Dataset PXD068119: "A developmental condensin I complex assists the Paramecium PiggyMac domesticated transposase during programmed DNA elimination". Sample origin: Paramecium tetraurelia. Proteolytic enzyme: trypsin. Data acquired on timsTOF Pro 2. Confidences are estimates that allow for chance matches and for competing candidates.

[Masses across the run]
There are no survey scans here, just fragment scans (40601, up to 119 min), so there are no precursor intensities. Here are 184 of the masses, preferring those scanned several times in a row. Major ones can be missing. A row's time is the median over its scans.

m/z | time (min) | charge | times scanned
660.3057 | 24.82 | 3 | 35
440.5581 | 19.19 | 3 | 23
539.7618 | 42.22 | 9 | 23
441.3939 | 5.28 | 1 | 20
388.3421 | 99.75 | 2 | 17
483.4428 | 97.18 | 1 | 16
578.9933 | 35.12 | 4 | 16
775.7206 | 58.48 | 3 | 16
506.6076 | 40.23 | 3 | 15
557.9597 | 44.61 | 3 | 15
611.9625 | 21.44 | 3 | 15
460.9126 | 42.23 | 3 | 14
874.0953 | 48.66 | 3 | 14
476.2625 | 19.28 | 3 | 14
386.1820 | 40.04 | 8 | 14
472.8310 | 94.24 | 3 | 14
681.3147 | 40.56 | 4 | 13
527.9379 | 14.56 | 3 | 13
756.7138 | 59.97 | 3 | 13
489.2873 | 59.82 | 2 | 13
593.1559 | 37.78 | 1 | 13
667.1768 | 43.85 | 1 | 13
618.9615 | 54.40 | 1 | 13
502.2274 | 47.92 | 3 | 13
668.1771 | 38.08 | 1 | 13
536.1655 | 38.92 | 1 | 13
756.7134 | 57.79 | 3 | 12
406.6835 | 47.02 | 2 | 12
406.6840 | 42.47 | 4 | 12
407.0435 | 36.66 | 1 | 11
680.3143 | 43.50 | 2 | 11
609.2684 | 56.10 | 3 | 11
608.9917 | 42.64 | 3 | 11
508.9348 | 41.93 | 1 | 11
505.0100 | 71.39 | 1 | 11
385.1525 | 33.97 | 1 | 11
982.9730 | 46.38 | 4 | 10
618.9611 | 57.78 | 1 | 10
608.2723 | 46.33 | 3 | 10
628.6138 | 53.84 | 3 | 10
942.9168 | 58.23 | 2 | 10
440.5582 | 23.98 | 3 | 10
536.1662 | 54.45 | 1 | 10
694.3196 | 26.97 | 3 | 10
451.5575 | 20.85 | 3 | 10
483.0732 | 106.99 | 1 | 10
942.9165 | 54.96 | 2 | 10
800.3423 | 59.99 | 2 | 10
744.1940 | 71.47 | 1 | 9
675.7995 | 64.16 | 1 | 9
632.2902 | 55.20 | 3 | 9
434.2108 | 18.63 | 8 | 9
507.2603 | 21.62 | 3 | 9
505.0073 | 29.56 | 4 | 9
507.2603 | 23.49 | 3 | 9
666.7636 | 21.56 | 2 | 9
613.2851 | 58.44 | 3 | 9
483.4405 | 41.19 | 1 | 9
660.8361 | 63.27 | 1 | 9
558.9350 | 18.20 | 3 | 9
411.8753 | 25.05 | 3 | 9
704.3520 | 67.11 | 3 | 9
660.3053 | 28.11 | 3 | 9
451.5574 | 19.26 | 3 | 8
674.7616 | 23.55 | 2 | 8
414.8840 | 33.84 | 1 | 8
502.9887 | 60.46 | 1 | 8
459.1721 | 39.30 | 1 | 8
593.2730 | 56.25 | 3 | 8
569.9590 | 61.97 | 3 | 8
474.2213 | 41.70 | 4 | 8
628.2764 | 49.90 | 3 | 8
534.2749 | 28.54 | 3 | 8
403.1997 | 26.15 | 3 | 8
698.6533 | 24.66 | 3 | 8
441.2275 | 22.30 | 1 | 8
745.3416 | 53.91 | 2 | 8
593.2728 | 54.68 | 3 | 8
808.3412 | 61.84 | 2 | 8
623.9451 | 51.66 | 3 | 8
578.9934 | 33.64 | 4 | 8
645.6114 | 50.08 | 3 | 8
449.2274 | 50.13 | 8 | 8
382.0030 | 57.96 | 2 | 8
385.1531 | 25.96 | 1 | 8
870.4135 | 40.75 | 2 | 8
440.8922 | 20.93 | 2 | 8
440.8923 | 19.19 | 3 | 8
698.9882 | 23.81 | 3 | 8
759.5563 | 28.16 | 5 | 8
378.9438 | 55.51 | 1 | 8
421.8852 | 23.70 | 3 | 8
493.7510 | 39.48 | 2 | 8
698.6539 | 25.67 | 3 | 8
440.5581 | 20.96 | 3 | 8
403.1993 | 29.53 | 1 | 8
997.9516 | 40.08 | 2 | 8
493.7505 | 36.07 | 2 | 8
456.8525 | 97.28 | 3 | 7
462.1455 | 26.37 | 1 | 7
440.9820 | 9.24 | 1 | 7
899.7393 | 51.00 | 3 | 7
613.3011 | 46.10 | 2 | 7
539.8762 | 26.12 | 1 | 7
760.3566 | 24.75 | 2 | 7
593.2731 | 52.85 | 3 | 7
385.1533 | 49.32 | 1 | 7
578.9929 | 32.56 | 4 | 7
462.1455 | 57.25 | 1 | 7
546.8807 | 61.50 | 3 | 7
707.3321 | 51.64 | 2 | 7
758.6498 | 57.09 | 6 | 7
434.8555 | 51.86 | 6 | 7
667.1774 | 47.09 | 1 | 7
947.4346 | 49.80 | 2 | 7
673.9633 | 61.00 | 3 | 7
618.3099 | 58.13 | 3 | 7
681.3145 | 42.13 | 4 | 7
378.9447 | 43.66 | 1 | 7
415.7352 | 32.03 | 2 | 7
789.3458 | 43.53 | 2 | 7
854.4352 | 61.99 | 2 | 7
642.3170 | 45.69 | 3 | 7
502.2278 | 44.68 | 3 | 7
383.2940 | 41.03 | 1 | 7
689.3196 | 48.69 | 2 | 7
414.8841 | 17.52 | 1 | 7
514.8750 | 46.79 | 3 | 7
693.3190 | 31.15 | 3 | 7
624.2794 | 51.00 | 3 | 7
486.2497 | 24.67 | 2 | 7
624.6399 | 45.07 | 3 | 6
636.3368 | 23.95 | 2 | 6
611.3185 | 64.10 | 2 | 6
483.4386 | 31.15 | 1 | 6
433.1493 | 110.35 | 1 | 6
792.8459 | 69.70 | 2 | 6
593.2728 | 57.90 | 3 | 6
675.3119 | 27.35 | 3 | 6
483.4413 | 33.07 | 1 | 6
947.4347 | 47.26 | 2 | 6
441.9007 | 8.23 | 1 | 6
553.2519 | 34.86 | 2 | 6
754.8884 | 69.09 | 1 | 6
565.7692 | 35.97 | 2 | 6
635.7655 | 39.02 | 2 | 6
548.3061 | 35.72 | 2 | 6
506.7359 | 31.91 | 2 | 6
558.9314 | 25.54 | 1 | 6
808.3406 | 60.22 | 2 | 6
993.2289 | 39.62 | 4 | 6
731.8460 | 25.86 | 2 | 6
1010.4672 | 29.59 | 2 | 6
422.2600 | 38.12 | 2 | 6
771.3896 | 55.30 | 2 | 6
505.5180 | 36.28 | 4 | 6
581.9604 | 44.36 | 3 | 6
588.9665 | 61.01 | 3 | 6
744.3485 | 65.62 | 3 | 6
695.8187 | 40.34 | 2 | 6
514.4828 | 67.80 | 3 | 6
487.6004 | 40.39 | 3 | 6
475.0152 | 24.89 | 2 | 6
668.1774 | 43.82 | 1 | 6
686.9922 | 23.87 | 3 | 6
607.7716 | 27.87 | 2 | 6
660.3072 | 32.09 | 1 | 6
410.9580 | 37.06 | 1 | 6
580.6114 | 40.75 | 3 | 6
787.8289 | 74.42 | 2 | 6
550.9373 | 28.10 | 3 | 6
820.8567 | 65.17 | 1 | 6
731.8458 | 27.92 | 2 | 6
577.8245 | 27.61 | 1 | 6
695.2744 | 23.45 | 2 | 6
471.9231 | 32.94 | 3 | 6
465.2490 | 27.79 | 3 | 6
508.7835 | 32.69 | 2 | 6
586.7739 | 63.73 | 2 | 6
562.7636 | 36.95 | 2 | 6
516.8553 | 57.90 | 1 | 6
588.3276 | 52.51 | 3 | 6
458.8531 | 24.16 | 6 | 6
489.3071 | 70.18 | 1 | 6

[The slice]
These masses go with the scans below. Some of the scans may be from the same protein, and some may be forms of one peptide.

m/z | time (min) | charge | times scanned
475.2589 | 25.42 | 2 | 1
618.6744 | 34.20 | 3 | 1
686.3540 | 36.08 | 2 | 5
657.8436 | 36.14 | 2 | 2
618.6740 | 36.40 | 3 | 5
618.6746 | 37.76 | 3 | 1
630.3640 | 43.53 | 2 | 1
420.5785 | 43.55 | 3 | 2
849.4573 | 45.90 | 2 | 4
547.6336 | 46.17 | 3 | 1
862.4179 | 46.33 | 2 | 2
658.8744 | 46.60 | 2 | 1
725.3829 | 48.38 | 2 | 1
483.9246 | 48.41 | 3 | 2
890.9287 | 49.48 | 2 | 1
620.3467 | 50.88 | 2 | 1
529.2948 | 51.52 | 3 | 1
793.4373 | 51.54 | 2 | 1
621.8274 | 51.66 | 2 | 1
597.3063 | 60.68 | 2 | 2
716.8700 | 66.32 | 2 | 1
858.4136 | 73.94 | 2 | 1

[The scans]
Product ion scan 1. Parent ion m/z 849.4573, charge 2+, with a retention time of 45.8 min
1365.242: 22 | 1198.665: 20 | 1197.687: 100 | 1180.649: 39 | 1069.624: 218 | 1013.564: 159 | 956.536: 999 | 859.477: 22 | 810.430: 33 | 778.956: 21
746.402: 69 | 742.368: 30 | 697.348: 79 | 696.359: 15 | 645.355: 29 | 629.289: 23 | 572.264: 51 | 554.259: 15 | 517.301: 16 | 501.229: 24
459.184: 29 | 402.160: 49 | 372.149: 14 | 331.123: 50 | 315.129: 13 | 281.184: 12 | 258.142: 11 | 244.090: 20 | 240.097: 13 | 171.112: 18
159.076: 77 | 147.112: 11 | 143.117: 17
Proposed sequence: VASGE[+57.0215]QLPLTQEQIK
Match probability: 70%
Not ruled out: none found
Protein: Uncharacterized protein (GSPATT00001876001, A0D718), if the peptide is right
What each peak is: 143.117 (a2), 147.112 (y1), 159.076 (AS internal), 171.112 (b2), 258.142 (b3), 315.129 (E[+57.0215]Q internal), 331.123 (SGE[+57.0215] internal), 372.149 (GE[+57.0215]Q internal), 402.160 (ASGE[+57.0215] internal), 459.184 (SGE[+57.0215]Q internal), 501.229 (b5), 517.301 (y4), 629.289 (b6), 645.355 (y5), 697.348 (PLTQEQ internal), 742.368 (b7), 746.402 (y6), 859.477 (y7), 956.536 (y8), 1069.624 (y9), 1180.649 (y10-NH3), 1197.687 (y10)

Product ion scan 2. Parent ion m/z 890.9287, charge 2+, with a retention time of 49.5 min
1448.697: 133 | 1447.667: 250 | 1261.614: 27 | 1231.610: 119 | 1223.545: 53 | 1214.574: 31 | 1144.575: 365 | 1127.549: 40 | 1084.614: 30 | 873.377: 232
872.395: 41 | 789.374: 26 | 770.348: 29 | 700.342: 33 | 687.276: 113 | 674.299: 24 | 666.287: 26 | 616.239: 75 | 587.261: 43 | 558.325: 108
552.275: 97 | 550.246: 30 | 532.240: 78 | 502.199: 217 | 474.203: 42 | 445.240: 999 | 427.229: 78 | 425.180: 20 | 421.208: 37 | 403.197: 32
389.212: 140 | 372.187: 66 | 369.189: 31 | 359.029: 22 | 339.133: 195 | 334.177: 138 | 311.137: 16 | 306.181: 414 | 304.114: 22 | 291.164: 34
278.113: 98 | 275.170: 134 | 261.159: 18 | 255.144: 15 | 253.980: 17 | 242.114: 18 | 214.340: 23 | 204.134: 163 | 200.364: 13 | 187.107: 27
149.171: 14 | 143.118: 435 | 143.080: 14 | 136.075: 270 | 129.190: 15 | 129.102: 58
Proposed sequence: [+57.0215]-IYSESPNNNFLPGSGK
Match probability: 70%
Not ruled out: none found
Protein: Uncharacterized protein (GSPATT00001876001, A0D718), if the peptide is right
What each peak is: 129.102 (y1-H2O), 136.075 (Imm-Y), 143.118 (a1), 187.107 (y2-NH3), 204.134 (y2), 242.114 (PGS internal), 261.159 (FL internal), 291.164 (y3), 304.114 (SES internal), 306.181 (a2), 334.177 (b2), 403.197 (b3-H2O), 421.208 (b3), 427.229 (y5-H2O), 445.240 (y5), 532.240 (b4-H2O), 550.246 (b4), 558.325 (y6), 587.261 (PNNNF internal), 700.342 (PNNNFL internal), 1127.549 (y11-NH3), 1144.575 (y11), 1214.574 (y12-NH3), 1223.545 (b10), 1231.610 (y12), 1447.667 (y14)

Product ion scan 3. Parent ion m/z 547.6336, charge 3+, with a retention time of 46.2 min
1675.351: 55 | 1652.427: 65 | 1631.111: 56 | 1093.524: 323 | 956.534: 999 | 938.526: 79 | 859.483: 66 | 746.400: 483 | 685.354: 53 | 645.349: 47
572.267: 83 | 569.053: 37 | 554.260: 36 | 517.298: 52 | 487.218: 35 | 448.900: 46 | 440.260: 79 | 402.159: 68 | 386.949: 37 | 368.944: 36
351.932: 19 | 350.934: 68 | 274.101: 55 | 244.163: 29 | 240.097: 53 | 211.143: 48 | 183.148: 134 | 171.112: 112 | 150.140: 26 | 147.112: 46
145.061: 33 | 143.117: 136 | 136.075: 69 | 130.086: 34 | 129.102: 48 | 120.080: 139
Proposed sequence: VASGEQLPLTQEQIK
Match probability: 99%
Not ruled out: none found
Protein: Uncharacterized protein (GSPATT00001876001, A0D718)
What each peak is: 129.102 (y1-H2O), 130.086 (y1-NH3), 143.117 (a2), 145.061 (SG internal), 147.112 (y1), 171.112 (b2), 183.148 (LP-CO internal), 211.143 (LP internal), 274.101 (SGE internal), 402.159 (SGEQ internal), 517.298 (y4), 554.260 (b6-H2O), 572.267 (b6), 645.349 (y5), 685.354 (b7), 746.400 (y6), 859.483 (y7), 938.526 (y8-H2O), 956.534 (y8)

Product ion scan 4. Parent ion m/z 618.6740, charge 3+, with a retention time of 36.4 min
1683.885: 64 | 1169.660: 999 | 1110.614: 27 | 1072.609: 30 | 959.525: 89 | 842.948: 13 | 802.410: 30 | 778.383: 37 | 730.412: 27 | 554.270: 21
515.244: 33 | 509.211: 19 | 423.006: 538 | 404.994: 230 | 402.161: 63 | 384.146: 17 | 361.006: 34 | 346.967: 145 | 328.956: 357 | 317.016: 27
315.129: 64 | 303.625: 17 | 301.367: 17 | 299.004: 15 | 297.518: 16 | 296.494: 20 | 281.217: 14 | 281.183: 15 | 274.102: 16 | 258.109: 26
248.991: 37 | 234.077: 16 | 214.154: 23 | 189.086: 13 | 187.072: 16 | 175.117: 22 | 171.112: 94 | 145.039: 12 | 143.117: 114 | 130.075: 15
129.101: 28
Proposed sequence: VASGEQLPLTQE[+57.0215]QIKR
Match probability: 35%
Not ruled out: none found
Protein: Uncharacterized protein (GSPATT00001876001, A0D718), if the peptide is right
What each peak is: 143.117 (a2), 171.112 (b2), 175.117 (y1), 187.072 (GE internal), 258.109 (EQ internal), 274.102 (SGE internal), 315.129 (QE[+57.0215] internal), 402.161 (SGEQ internal), 730.412 (y5), 959.525 (y7), 1072.609 (y8), 1169.660 (y9), 1683.885 (y14)

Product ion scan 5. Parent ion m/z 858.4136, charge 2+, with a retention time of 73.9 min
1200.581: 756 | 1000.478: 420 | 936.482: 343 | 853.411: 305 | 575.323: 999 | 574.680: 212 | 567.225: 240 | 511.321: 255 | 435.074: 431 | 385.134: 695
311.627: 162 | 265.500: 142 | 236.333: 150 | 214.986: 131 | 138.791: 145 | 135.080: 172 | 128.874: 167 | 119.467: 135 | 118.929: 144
Proposed sequence: EGDTISIFYDPM[+15.9949]IAK
Match probability: 90%
Not ruled out: none found
Protein: Uncharacterized protein (GSPATT00001876001, A0D718)
What each peak is: 385.134 (b4-H2O), 511.321 (y5-CH4SO), 575.323 (y5), 853.411 (y7), 936.482 (y8-CH4SO), 1000.478 (y8), 1200.581 (y10)

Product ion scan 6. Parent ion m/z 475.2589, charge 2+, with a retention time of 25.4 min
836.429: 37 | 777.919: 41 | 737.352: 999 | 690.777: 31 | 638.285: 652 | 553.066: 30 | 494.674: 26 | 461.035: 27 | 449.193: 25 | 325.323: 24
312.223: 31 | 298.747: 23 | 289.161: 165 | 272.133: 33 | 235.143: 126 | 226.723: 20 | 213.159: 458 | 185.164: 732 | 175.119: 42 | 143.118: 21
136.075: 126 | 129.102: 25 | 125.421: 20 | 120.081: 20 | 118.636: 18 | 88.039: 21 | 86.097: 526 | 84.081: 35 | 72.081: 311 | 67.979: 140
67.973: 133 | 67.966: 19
Proposed sequence: LVVYGENR
Match probability: 98%
Not ruled out: none found
Protein: Uncharacterized protein (GSPATT00001876001, A0D718)
What each peak is: 72.081 (Imm-V), 86.097 (Imm-L/I), 136.075 (Imm-Y), 175.119 (y1), 185.164 (a2), 213.159 (b2), 272.133 (y2-NH3), 289.161 (y2), 312.223 (b3), 638.285 (y5), 737.352 (y6), 836.429 (y7)

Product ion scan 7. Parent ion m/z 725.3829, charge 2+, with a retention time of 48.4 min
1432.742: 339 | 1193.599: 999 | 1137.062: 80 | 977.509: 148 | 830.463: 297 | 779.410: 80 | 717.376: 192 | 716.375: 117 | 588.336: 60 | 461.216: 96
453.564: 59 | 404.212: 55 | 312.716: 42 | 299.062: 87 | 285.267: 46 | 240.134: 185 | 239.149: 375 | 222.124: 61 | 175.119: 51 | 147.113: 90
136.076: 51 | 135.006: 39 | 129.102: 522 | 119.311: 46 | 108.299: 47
Proposed sequence: QKSEFLEALEGAK
Match probability: 99%
Not ruled out: none found
Protein: Uncharacterized protein (GSPATT00001876001, A0D718)
What each peak is: 129.102 (y1-H2O), 147.113 (y1), 239.149 (b2-H2O), 240.134 (b2-NH3), 404.212 (y4), 588.336 (y6), 716.375 (parent-H2O++), 717.376 (y7), 830.463 (y8), 1193.599 (y11)

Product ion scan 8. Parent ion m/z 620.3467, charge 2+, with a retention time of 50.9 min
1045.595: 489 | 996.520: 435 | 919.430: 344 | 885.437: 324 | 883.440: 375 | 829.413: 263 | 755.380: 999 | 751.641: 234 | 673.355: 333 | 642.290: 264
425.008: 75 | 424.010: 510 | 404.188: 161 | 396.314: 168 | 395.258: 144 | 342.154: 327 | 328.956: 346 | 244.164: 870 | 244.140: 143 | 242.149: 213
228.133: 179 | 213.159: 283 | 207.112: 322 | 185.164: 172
Proposed sequence: H[+57.0215]FLNSVQLPK
Match probability: 70%
Not ruled out: [+57.0215]-HFLNSVQLPK (prob. 20%)
Protein: a variant or close relative of Uncharacterized protein (GSPATT00001876001, A0D718)
What each peak is under the best match: 228.133 (LN internal), 242.149 (QL internal), 244.164 (y2), 342.154 (b2), 755.380 (b6), 883.440 (b7), 996.520 (b8), 1045.595 (y9)

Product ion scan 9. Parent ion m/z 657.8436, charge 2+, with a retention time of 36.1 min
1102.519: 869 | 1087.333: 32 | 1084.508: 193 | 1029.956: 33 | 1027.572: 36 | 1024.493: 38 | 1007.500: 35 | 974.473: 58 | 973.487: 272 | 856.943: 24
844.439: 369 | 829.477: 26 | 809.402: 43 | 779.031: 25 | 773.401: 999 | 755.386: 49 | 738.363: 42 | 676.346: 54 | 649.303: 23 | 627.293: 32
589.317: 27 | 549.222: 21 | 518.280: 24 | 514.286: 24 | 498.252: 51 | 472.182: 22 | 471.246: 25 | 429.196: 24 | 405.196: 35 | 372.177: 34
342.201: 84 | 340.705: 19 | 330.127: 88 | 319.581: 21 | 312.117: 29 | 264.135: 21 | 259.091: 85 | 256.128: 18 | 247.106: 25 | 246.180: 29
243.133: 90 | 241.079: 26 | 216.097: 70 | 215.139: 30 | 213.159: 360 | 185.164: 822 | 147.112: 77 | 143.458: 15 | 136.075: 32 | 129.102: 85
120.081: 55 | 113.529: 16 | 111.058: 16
Proposed sequence: VIEEAPSALEEK
Match probability: 99%
Not ruled out: none found
Protein: Uncharacterized protein (GSPATT00001876001, A0D718)
What each peak is: 129.102 (y1-H2O), 147.112 (y1), 185.164 (a2), 213.159 (b2), 215.139 (IE-CO internal), 241.079 (EE-H2O internal), 243.133 (IE internal), 256.128 (APS internal), 259.091 (EE internal), 312.117 (EEA-H2O internal), 330.127 (EEA internal), 342.201 (b3), 372.177 (IEE internal), 405.196 (y3), 471.246 (b4), 498.252 (PSALE internal), 518.280 (y4), 589.317 (y5), 627.293 (PSALEE internal), 676.346 (y6), 755.386 (y7-H2O), 773.401 (y7), 844.439 (y8), 973.487 (y9), 1084.508 (y10-H2O), 1102.519 (y10)

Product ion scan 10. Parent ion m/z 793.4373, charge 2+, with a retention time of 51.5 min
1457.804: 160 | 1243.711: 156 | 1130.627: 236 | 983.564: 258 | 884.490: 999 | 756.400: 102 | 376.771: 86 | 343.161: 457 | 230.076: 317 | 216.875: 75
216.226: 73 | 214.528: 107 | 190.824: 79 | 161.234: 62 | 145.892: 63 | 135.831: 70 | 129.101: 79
Proposed sequence: NDIIFVGPGADAIRK
Match probability: 90%
Not ruled out: none found
Protein: Uncharacterized protein (GSPATT00001876001, A0D718)
What each peak is: 129.101 (y1-H2O), 230.076 (b2), 343.161 (b3), 884.490 (y9), 983.564 (y10), 1130.627 (y11), 1243.711 (y12)

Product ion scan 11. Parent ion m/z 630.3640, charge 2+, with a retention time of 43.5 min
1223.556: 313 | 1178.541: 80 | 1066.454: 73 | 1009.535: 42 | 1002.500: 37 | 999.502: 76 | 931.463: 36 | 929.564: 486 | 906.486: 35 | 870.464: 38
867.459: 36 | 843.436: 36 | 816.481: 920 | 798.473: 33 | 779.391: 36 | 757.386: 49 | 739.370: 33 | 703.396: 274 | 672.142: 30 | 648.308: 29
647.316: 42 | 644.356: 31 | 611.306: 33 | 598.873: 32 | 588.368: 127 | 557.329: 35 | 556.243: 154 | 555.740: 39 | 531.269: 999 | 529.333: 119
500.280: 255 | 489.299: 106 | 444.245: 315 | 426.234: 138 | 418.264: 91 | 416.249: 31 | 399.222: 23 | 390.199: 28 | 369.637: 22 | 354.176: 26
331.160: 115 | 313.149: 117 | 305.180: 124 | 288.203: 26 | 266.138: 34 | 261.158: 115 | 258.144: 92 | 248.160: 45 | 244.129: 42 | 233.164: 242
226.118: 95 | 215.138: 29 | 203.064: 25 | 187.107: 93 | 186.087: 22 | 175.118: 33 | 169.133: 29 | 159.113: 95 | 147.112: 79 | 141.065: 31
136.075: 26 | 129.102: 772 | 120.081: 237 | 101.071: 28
Proposed sequence: SDKIIDVALGTK
Match probability: 99%
Not ruled out: none found
Protein: Uncharacterized protein (GSPATT00001876001, A0D718)
What each peak is: 129.102 (y1-H2O), 147.112 (y1), 203.064 (b2), 248.160 (y2), 305.180 (y3), 313.149 (b3-H2O), 331.160 (b3), 399.222 (IDVA internal), 416.249 (a4), 418.264 (y4), 426.234 (b4-H2O), 444.245 (b4), 489.299 (y5), 529.333 (y10++), 557.329 (b5), 588.368 (y6), 703.396 (y7), 798.473 (y8-H2O), 816.481 (y8), 929.564 (y9)

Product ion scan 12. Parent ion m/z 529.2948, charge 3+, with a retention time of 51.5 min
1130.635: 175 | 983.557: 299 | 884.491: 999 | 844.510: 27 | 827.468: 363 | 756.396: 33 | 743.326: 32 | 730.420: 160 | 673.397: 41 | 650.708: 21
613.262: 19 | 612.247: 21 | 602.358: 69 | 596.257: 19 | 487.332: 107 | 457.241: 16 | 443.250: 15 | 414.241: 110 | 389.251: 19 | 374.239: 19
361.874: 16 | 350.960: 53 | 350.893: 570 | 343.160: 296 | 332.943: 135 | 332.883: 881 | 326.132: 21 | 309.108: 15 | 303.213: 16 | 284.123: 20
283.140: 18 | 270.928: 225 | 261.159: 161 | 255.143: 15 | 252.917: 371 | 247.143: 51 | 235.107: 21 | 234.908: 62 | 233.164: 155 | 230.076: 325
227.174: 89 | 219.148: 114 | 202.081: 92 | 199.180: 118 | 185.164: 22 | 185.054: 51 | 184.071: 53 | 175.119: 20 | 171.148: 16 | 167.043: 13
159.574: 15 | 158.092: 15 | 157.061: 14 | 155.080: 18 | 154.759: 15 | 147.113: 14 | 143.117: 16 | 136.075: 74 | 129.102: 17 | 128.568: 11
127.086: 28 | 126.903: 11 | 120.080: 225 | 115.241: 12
The same neutral mass as scan 10, in a different charge state and at about the same time. Shared peaks include that scan's b2, b3, y9, y10 and y11.
Proposed sequence: NDIIFVGPGADAIRK
Match probability: 99%
Not ruled out: none found
Protein: Uncharacterized protein (GSPATT00001876001, A0D718)
What each peak is: 120.080 (Imm-F), 127.086 (GP-CO internal), 129.102 (y1-H2O), 147.113 (y1), 155.080 (GP internal), 199.180 (II-CO internal), 202.081 (a2), 219.148 (FV-CO internal), 227.174 (II internal), 230.076 (b2), 233.164 (IF-CO internal), 247.143 (FV internal), 261.159 (IF internal), 283.140 (GPGA internal), 303.213 (y2), 326.132 (b3-NH3), 343.160 (b3), 414.241 (y8++), 487.332 (y4), 602.358 (y5), 673.397 (y6), 730.420 (y7), 827.468 (y8), 884.491 (y9), 983.557 (y10), 1130.635 (y11)

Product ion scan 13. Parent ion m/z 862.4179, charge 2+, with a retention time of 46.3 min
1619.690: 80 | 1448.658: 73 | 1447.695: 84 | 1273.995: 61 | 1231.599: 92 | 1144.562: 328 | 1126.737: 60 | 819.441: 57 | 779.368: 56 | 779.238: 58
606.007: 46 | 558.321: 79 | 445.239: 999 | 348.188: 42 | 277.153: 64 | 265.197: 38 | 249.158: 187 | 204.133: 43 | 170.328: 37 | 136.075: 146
Proposed sequence: IYSESPNNNFLPGSGK
Match probability: 99%
Not ruled out: none found
Protein: Uncharacterized protein (GSPATT00001876001, A0D718)
What each peak is: 136.075 (Imm-Y), 204.133 (y2), 249.158 (a2), 277.153 (b2), 348.188 (y4), 445.239 (y5), 558.321 (y6), 819.441 (y8), 1144.562 (y11), 1231.599 (y12)

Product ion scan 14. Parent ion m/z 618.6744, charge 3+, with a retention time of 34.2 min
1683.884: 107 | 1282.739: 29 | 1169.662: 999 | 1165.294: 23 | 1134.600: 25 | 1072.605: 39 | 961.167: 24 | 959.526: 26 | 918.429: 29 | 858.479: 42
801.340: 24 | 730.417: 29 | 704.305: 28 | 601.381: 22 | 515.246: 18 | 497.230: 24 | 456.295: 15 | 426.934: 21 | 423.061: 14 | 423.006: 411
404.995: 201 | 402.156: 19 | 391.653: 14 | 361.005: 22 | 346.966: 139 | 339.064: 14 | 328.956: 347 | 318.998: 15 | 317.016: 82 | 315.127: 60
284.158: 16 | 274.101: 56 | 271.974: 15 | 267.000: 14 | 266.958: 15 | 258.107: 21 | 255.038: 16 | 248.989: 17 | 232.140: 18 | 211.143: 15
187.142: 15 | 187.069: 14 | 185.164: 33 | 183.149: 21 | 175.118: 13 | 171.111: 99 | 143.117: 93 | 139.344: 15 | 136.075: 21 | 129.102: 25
Proposed sequence: VASGEQLPLTQEQIK[+57.0215]R
Match probability: 45%
Not ruled out: VASGEQLPLTQE[+57.0215]QIKR (prob. 25%)
Protein: Uncharacterized protein (GSPATT00001876001, A0D718), if the peptide is right
What each peak is under the best match: 143.117 (a2), 171.111 (b2), 175.118 (y1), 183.149 (LP-CO internal), 187.069 (GE internal), 211.143 (LP internal), 258.107 (EQ internal), 274.101 (SGE internal), 315.127 (GEQ internal), 456.295 (y3-NH3), 601.381 (y4), 730.417 (y5), 858.479 (y6), 959.526 (y7), 1072.605 (y8), 1169.662 (y9), 1282.739 (y10), 1683.884 (y14)

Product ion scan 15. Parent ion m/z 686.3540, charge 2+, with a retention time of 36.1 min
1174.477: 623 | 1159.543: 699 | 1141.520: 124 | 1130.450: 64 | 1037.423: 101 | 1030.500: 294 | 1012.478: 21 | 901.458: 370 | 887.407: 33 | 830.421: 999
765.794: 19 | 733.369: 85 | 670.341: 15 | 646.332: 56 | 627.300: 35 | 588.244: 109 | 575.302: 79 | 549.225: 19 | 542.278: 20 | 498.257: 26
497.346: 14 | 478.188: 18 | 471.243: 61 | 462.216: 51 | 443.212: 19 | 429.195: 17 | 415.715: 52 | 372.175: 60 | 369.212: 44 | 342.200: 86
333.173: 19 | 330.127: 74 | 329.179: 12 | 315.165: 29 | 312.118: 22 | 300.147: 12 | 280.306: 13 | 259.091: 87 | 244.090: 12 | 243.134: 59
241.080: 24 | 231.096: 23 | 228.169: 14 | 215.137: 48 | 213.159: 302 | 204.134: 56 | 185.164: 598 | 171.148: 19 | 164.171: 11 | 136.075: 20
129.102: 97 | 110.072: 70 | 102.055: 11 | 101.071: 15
Relative to scan 9, this peptide measures about 57.02 Da heavier. Shared peaks include scan 9's b2, b3 and b4. Moved by the same mass: that scan's y3 to 462.216, y4 to 575.302, y5 to 646.332, y6 to 733.369, y7 to 830.421.
Proposed sequence: VIEEAPSALEE[+57.0215]K
Match probability: 75%
Not ruled out: none found
Protein: Uncharacterized protein (GSPATT00001876001, A0D718), if the peptide is right
What each peak is: 102.055 (Imm-E), 129.102 (y1-H2O), 185.164 (a2), 213.159 (b2), 215.137 (IE-CO internal), 231.096 (EE-CO internal), 241.080 (EE-H2O internal), 243.134 (IE internal), 259.091 (EE internal), 312.118 (EEA-H2O internal), 315.165 (y2-H2O), 330.127 (EEA internal), 333.173 (y2), 342.200 (b3), 369.212 (PSAL internal), 372.175 (IEE internal), 415.715 (y7++), 429.195 (LEE[+57.0215] internal), 443.212 (IEEA internal), 462.216 (y3), 471.243 (b4), 498.257 (PSALE internal), 542.278 (b5), 575.302 (y4), 646.332 (y5), 733.369 (y6), 830.421 (y7), 901.458 (y8), 1030.500 (y9), 1141.520 (y10-H2O), 1159.543 (y10)

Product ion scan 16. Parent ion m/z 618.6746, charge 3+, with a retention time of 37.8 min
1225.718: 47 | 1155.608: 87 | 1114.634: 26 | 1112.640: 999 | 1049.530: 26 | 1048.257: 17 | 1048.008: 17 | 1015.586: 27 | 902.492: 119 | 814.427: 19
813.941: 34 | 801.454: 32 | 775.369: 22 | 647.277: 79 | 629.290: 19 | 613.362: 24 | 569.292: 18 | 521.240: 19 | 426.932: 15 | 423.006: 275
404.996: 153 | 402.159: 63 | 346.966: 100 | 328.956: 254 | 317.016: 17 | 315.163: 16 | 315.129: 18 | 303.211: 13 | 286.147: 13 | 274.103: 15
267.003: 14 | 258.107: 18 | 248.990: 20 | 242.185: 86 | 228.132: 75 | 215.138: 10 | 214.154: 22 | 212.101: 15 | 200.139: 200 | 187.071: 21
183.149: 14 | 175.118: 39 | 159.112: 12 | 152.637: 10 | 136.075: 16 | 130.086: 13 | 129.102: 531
Proposed sequence: [+57.0215]-VASGEQLPLTQEQIKR
Match probability: 70%
Not ruled out: none found
Protein: Uncharacterized protein (GSPATT00001876001, A0D718), if the peptide is right
What each peak is: 129.102 (a1), 175.118 (y1), 187.071 (GE internal), 200.139 (a2), 215.138 (LT internal), 228.132 (b2), 242.185 (IK internal), 258.107 (EQ internal), 274.103 (SGE internal), 303.211 (y2), 315.129 (GEQ internal), 315.163 (b3), 402.159 (SGEQ internal), 569.292 (PLTQE internal), 613.362 (y10++), 629.290 (b6), 801.454 (y6), 813.941 (y14++), 902.492 (y7), 1015.586 (y8), 1112.640 (y9), 1225.718 (y10)

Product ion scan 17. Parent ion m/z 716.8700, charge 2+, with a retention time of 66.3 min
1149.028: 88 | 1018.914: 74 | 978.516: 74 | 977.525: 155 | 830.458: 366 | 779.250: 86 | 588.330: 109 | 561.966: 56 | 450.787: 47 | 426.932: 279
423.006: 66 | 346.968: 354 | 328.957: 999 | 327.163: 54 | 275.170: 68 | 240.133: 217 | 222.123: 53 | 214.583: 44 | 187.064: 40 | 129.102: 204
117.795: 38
Proposed sequence: [-17.0265]-QKSEFLEALEGAK
Match probability: 99%
Not ruled out: none found
Protein: Uncharacterized protein (GSPATT00001876001, A0D718)
What each peak is: 129.102 (y1-H2O), 222.123 (b2-H2O), 240.133 (b2), 275.170 (y3), 327.163 (b3), 588.330 (y6), 830.458 (y8), 977.525 (y9)

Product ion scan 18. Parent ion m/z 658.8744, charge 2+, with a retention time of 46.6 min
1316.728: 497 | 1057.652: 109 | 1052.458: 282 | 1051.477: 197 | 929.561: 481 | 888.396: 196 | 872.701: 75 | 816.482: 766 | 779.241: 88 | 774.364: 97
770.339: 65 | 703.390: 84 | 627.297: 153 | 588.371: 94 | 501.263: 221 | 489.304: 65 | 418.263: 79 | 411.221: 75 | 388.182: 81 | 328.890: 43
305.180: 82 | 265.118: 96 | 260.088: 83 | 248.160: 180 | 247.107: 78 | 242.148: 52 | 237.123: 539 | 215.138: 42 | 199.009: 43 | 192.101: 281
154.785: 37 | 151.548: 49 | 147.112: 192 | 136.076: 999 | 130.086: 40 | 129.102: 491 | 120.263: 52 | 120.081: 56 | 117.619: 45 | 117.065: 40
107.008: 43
Proposed sequence: [+57.0215]-SDKIIDVALGTK
Match probability: 50%
Not ruled out: SD[+57.0215]KIIDVALGTK (prob. 25%)
Protein: Uncharacterized protein (GSPATT00001876001, A0D718), if the peptide is right
What each peak is under the best match: 117.065 (a1), 129.102 (y1-H2O), 130.086 (y1-NH3), 147.112 (y1), 242.148 (ALG internal), 248.160 (y2), 260.088 (b2), 305.180 (y3), 388.182 (b3), 418.263 (y4), 489.304 (y5), 501.263 (b4), 588.371 (y6), 703.390 (y7), 816.482 (y8), 929.561 (y9), 1057.652 (y10), 1316.728 (parent)

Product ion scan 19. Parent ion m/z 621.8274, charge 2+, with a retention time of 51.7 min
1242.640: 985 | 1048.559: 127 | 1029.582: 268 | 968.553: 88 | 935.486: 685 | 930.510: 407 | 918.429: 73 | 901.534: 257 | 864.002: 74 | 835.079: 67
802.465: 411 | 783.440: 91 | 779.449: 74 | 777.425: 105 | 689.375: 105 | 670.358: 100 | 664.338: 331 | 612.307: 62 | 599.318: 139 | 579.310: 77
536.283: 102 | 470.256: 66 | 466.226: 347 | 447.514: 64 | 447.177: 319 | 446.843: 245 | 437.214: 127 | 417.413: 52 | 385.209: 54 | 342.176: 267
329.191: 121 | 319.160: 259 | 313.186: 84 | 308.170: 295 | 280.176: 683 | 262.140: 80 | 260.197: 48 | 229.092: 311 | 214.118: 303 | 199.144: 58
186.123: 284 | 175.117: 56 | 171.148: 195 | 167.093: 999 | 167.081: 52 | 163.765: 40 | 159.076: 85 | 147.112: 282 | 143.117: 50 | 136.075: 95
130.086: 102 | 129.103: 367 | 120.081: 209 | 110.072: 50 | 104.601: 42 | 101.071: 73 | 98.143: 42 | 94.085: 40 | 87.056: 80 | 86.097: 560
Proposed sequence: H[+57.0215]IEVQIFGDK
Match probability: 80%
Not ruled out: [+57.0215]-HIEVQIFGDK (prob. 10%)
Protein: Uncharacterized protein (GSPATT00001876001, A0D718)
What each peak is under the best match: 86.097 (Imm-L/I), 101.071 (Imm-Q), 110.072 (Imm-H), 120.081 (Imm-F), 129.103 (y1-H2O), 130.086 (y1-NH3), 147.112 (y1), 167.093 (a1), 262.140 (y2), 280.176 (a2), 308.170 (b2), 319.160 (y3), 437.214 (b3), 466.226 (y4), 470.256 (IEVQ internal), 536.283 (b4), 579.310 (y5), 664.338 (b5), 777.425 (b6), 935.486 (y8), 1048.559 (y9), 1242.640 (parent)

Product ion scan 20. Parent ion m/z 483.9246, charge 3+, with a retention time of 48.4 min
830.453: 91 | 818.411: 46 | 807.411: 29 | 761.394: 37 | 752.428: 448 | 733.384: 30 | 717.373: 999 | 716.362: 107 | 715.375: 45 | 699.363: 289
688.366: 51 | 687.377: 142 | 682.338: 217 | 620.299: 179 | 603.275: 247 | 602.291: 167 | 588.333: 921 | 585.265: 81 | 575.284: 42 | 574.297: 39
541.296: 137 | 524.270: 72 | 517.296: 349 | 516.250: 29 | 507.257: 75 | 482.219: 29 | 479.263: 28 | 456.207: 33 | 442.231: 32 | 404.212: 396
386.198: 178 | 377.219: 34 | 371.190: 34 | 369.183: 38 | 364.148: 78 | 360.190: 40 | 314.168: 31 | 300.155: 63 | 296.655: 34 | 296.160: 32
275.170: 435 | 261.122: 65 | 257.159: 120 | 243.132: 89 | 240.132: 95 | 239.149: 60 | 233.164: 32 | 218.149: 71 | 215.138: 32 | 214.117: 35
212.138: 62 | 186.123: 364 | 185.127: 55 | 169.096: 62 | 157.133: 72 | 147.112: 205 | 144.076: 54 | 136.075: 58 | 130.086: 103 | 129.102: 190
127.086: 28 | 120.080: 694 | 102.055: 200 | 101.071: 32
Same neutral mass as scan 7, in a different charge state and at about the same time. The peaks in common include that scan's y1, y4, y6, y7 and y8.
Proposed sequence: QKSEFLEALEGAK
Match probability: 99%
Not ruled out: none found
Protein: Uncharacterized protein (GSPATT00001876001, A0D718)
What each peak is: 101.071 (a1), 102.055 (Imm-E), 120.080 (b2-H2O++), 129.102 (y1-H2O), 130.086 (y1-NH3), 147.112 (y1), 157.133 (AL-CO internal), 185.127 (AL internal), 215.138 (LE-CO internal), 218.149 (y2), 239.149 (b2-H2O), 240.132 (b2-NH3), 243.132 (LE internal), 257.159 (b2), 275.170 (y3), 296.160 (LEA-H2O internal), 300.155 (LEG internal), 314.168 (LEA internal), 364.148 (SEF internal), 371.190 (ALEG internal), 386.198 (y4-H2O), 404.212 (y4), 456.207 (b4-NH3), 517.296 (y5), 588.333 (y6), 602.291 (b5-H2O), 603.275 (b5-NH3), 620.299 (b5), 699.363 (y7-H2O), 715.375 (b6-H2O), 716.362 (b6-NH3), 717.373 (y7), 733.384 (b6), 830.453 (y8)

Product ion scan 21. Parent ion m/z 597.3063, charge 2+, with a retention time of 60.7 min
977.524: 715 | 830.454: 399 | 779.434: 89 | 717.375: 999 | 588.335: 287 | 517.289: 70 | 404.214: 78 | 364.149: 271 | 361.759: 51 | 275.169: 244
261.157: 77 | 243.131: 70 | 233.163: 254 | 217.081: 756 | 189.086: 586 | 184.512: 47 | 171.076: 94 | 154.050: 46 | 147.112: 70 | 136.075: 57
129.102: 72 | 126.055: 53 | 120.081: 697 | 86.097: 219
Compared with scan 7, this peptide measures about 256.15 Da lighter. The peaks in common include scan 7's y1, y4, y6, y7 and y8.
Proposed sequence: SEFLEALEGAK
Match probability: 99%
Not ruled out: none found
Protein: Uncharacterized protein (GSPATT00001876001, A0D718)
What each peak is: 86.097 (Imm-L/I), 120.081 (Imm-F), 129.102 (y1-H2O), 147.112 (y1), 189.086 (a2), 217.081 (b2), 233.163 (FL-CO internal), 243.131 (LE internal), 261.157 (FL internal), 275.169 (y3), 364.149 (b3), 404.214 (y4), 517.289 (y5), 588.335 (y6), 717.375 (y7), 830.454 (y8), 977.524 (y9)

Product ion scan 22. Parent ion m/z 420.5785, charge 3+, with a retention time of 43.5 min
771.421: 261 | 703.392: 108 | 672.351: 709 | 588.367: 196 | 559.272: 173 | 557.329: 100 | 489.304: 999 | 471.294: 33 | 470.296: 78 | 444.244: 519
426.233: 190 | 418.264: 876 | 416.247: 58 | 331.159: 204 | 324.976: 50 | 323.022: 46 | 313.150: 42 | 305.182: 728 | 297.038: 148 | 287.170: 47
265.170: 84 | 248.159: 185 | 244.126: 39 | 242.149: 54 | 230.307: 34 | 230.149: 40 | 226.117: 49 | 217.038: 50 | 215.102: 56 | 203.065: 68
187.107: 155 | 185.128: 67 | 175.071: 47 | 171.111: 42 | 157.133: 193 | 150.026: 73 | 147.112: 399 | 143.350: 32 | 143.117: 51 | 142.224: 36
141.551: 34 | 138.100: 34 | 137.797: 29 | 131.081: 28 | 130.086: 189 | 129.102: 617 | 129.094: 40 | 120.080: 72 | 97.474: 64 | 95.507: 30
Same neutral mass as scan 11, in a different charge state and at about the same time. Shared peaks include that scan's b5, y1, y2, y3, y4, y5, y6 and y7.
Proposed sequence: SDKIIDVALGTK
Match probability: 99%
Not ruled out: none found
Protein: Uncharacterized protein (GSPATT00001876001, A0D718)
What each peak is: 129.102 (y1-H2O), 130.086 (y1-NH3), 143.117 (VA-CO internal), 147.112 (y1), 157.133 (AL-CO internal), 171.111 (VA internal), 175.071 (a2), 185.128 (AL internal), 187.107 (DV-CO internal), 203.065 (b2), 215.102 (DV internal), 230.149 (y2-H2O), 242.149 (ALG internal), 244.126 (DK internal), 248.159 (y2), 287.170 (y3-H2O), 305.182 (y3), 313.150 (b3-H2O), 331.159 (b3), 416.247 (a4), 418.264 (y4), 426.233 (b4-H2O), 444.244 (b4), 470.296 (DKII internal), 471.294 (y5-H2O), 489.304 (y5), 557.329 (b5), 588.367 (y6), 672.351 (b6), 703.392 (y7), 771.421 (b7)

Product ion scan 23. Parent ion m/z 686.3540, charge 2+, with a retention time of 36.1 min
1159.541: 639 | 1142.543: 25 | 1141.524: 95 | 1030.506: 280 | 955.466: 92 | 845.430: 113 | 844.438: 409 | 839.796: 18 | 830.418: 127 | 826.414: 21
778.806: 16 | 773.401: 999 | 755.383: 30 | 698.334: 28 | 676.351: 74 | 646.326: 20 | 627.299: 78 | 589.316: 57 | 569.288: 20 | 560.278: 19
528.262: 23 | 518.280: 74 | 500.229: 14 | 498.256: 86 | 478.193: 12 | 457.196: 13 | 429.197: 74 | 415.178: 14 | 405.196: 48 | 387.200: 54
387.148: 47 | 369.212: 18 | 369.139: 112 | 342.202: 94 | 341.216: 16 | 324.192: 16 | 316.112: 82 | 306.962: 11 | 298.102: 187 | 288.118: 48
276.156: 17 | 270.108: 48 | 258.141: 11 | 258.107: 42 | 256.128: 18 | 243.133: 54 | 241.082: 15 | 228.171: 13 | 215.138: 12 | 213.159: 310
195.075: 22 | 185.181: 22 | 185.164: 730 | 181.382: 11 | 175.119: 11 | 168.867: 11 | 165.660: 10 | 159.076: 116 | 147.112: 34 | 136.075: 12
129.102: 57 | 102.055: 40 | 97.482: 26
Against scan 9, this peptide measures about 57.02 Da heavier. Recurring here: that scan's b3, y1, y3, y4, y5, y6, y7 and y8. Moved by the same mass: that scan's b4 to 528.262, y9 to 1030.506, y10 to 1159.541.
Proposed sequence: VIEE[+57.0215]APSALEEK
Match probability: 90%
Not ruled out: none found
Protein: Uncharacterized protein (GSPATT00001876001, A0D718)
What each peak is: 102.055 (Imm-E), 129.102 (y1-H2O), 147.112 (y1), 159.076 (SA internal), 185.164 (a2), 213.159 (b2), 215.138 (IE-CO internal), 243.133 (IE internal), 256.128 (APS internal), 258.107 (E[+57.0215]A internal), 258.141 (y2-H2O), 276.156 (y2), 288.118 (EE[+57.0215]-CO internal), 298.102 (EE[+57.0215]-H2O internal), 316.112 (EE[+57.0215] internal), 324.192 (b3-H2O), 342.202 (b3), 369.139 (EE[+57.0215]A-H2O internal), 369.212 (PSAL internal), 387.148 (EE[+57.0215]A internal), 387.200 (y7++), 405.196 (y3), 429.197 (IEE[+57.0215] internal), 498.256 (PSALE internal), 500.229 (IEE[+57.0215]A internal), 518.280 (y4), 528.262 (b4), 589.316 (y5), 627.299 (PSALEE internal), 676.351 (y6), 755.383 (y7-H2O), 773.401 (y7), 844.438 (y8), 1030.506 (y9), 1141.524 (y10-H2O), 1159.541 (y10)

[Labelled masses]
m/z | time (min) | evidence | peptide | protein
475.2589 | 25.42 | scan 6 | LVVYGENR | Uncharacterized protein (A0D718)
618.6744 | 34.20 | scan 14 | VASGEQLPLTQEQIK[+57.0215]R (only a guess) | Uncharacterized protein (A0D718), if the peptide is right
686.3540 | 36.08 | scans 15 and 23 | VIEE[+57.0215]APSALEEK | Uncharacterized protein (A0D718)
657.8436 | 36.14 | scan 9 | VIEEAPSALEEK | Uncharacterized protein (A0D718)
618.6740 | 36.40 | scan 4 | VASGEQLPLTQE[+57.0215]QIKR (only a guess) | Uncharacterized protein (A0D718), if the peptide is right
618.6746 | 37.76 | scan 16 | [+57.0215]-VASGEQLPLTQEQIKR (uncertain) | Uncharacterized protein (A0D718), if the peptide is right
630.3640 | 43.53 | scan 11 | SDKIIDVALGTK | Uncharacterized protein (A0D718)
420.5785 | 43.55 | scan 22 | SDKIIDVALGTK | Uncharacterized protein (A0D718)
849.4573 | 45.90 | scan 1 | VASGE[+57.0215]QLPLTQEQIK (uncertain) | Uncharacterized protein (A0D718), if the peptide is right
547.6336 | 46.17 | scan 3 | VASGEQLPLTQEQIK | Uncharacterized protein (A0D718)
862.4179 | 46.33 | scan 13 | IYSESPNNNFLPGSGK | Uncharacterized protein (A0D718)
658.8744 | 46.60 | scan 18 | [+57.0215]-SDKIIDVALGTK (only a guess) | Uncharacterized protein (A0D718), if the peptide is right
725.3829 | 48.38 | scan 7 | QKSEFLEALEGAK | Uncharacterized protein (A0D718)
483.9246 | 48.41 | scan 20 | QKSEFLEALEGAK | Uncharacterized protein (A0D718)
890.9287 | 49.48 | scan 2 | [+57.0215]-IYSESPNNNFLPGSGK (uncertain) | Uncharacterized protein (A0D718), if the peptide is right
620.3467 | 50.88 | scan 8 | H[+57.0215]FLNSVQLPK (site uncertain) | a variant or close relative of Uncharacterized protein (A0D718)
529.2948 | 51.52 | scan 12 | NDIIFVGPGADAIRK | Uncharacterized protein (A0D718)
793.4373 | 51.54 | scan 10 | NDIIFVGPGADAIRK | Uncharacterized protein (A0D718)
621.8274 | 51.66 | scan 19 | H[+57.0215]IEVQIFGDK (site uncertain) | Uncharacterized protein (A0D718)
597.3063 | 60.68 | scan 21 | SEFLEALEGAK | Uncharacterized protein (A0D718)
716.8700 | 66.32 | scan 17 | [-17.0265]-QKSEFLEALEGAK | Uncharacterized protein (A0D718)
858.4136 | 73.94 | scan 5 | EGDTISIFYDPM[+15.9949]IAK | Uncharacterized protein (A0D718)

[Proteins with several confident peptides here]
- Scans 3, 5, 6, 7, 8, 9, 10, 11, 12, 13, 17, 19, 20, 21, 22 and 23: 11 peptides of Uncharacterized protein (GSPATT00001876001, A0D718) or of its close relatives. Scans 1, 2, 4, 14, 15, 16 and 18 may belong here too.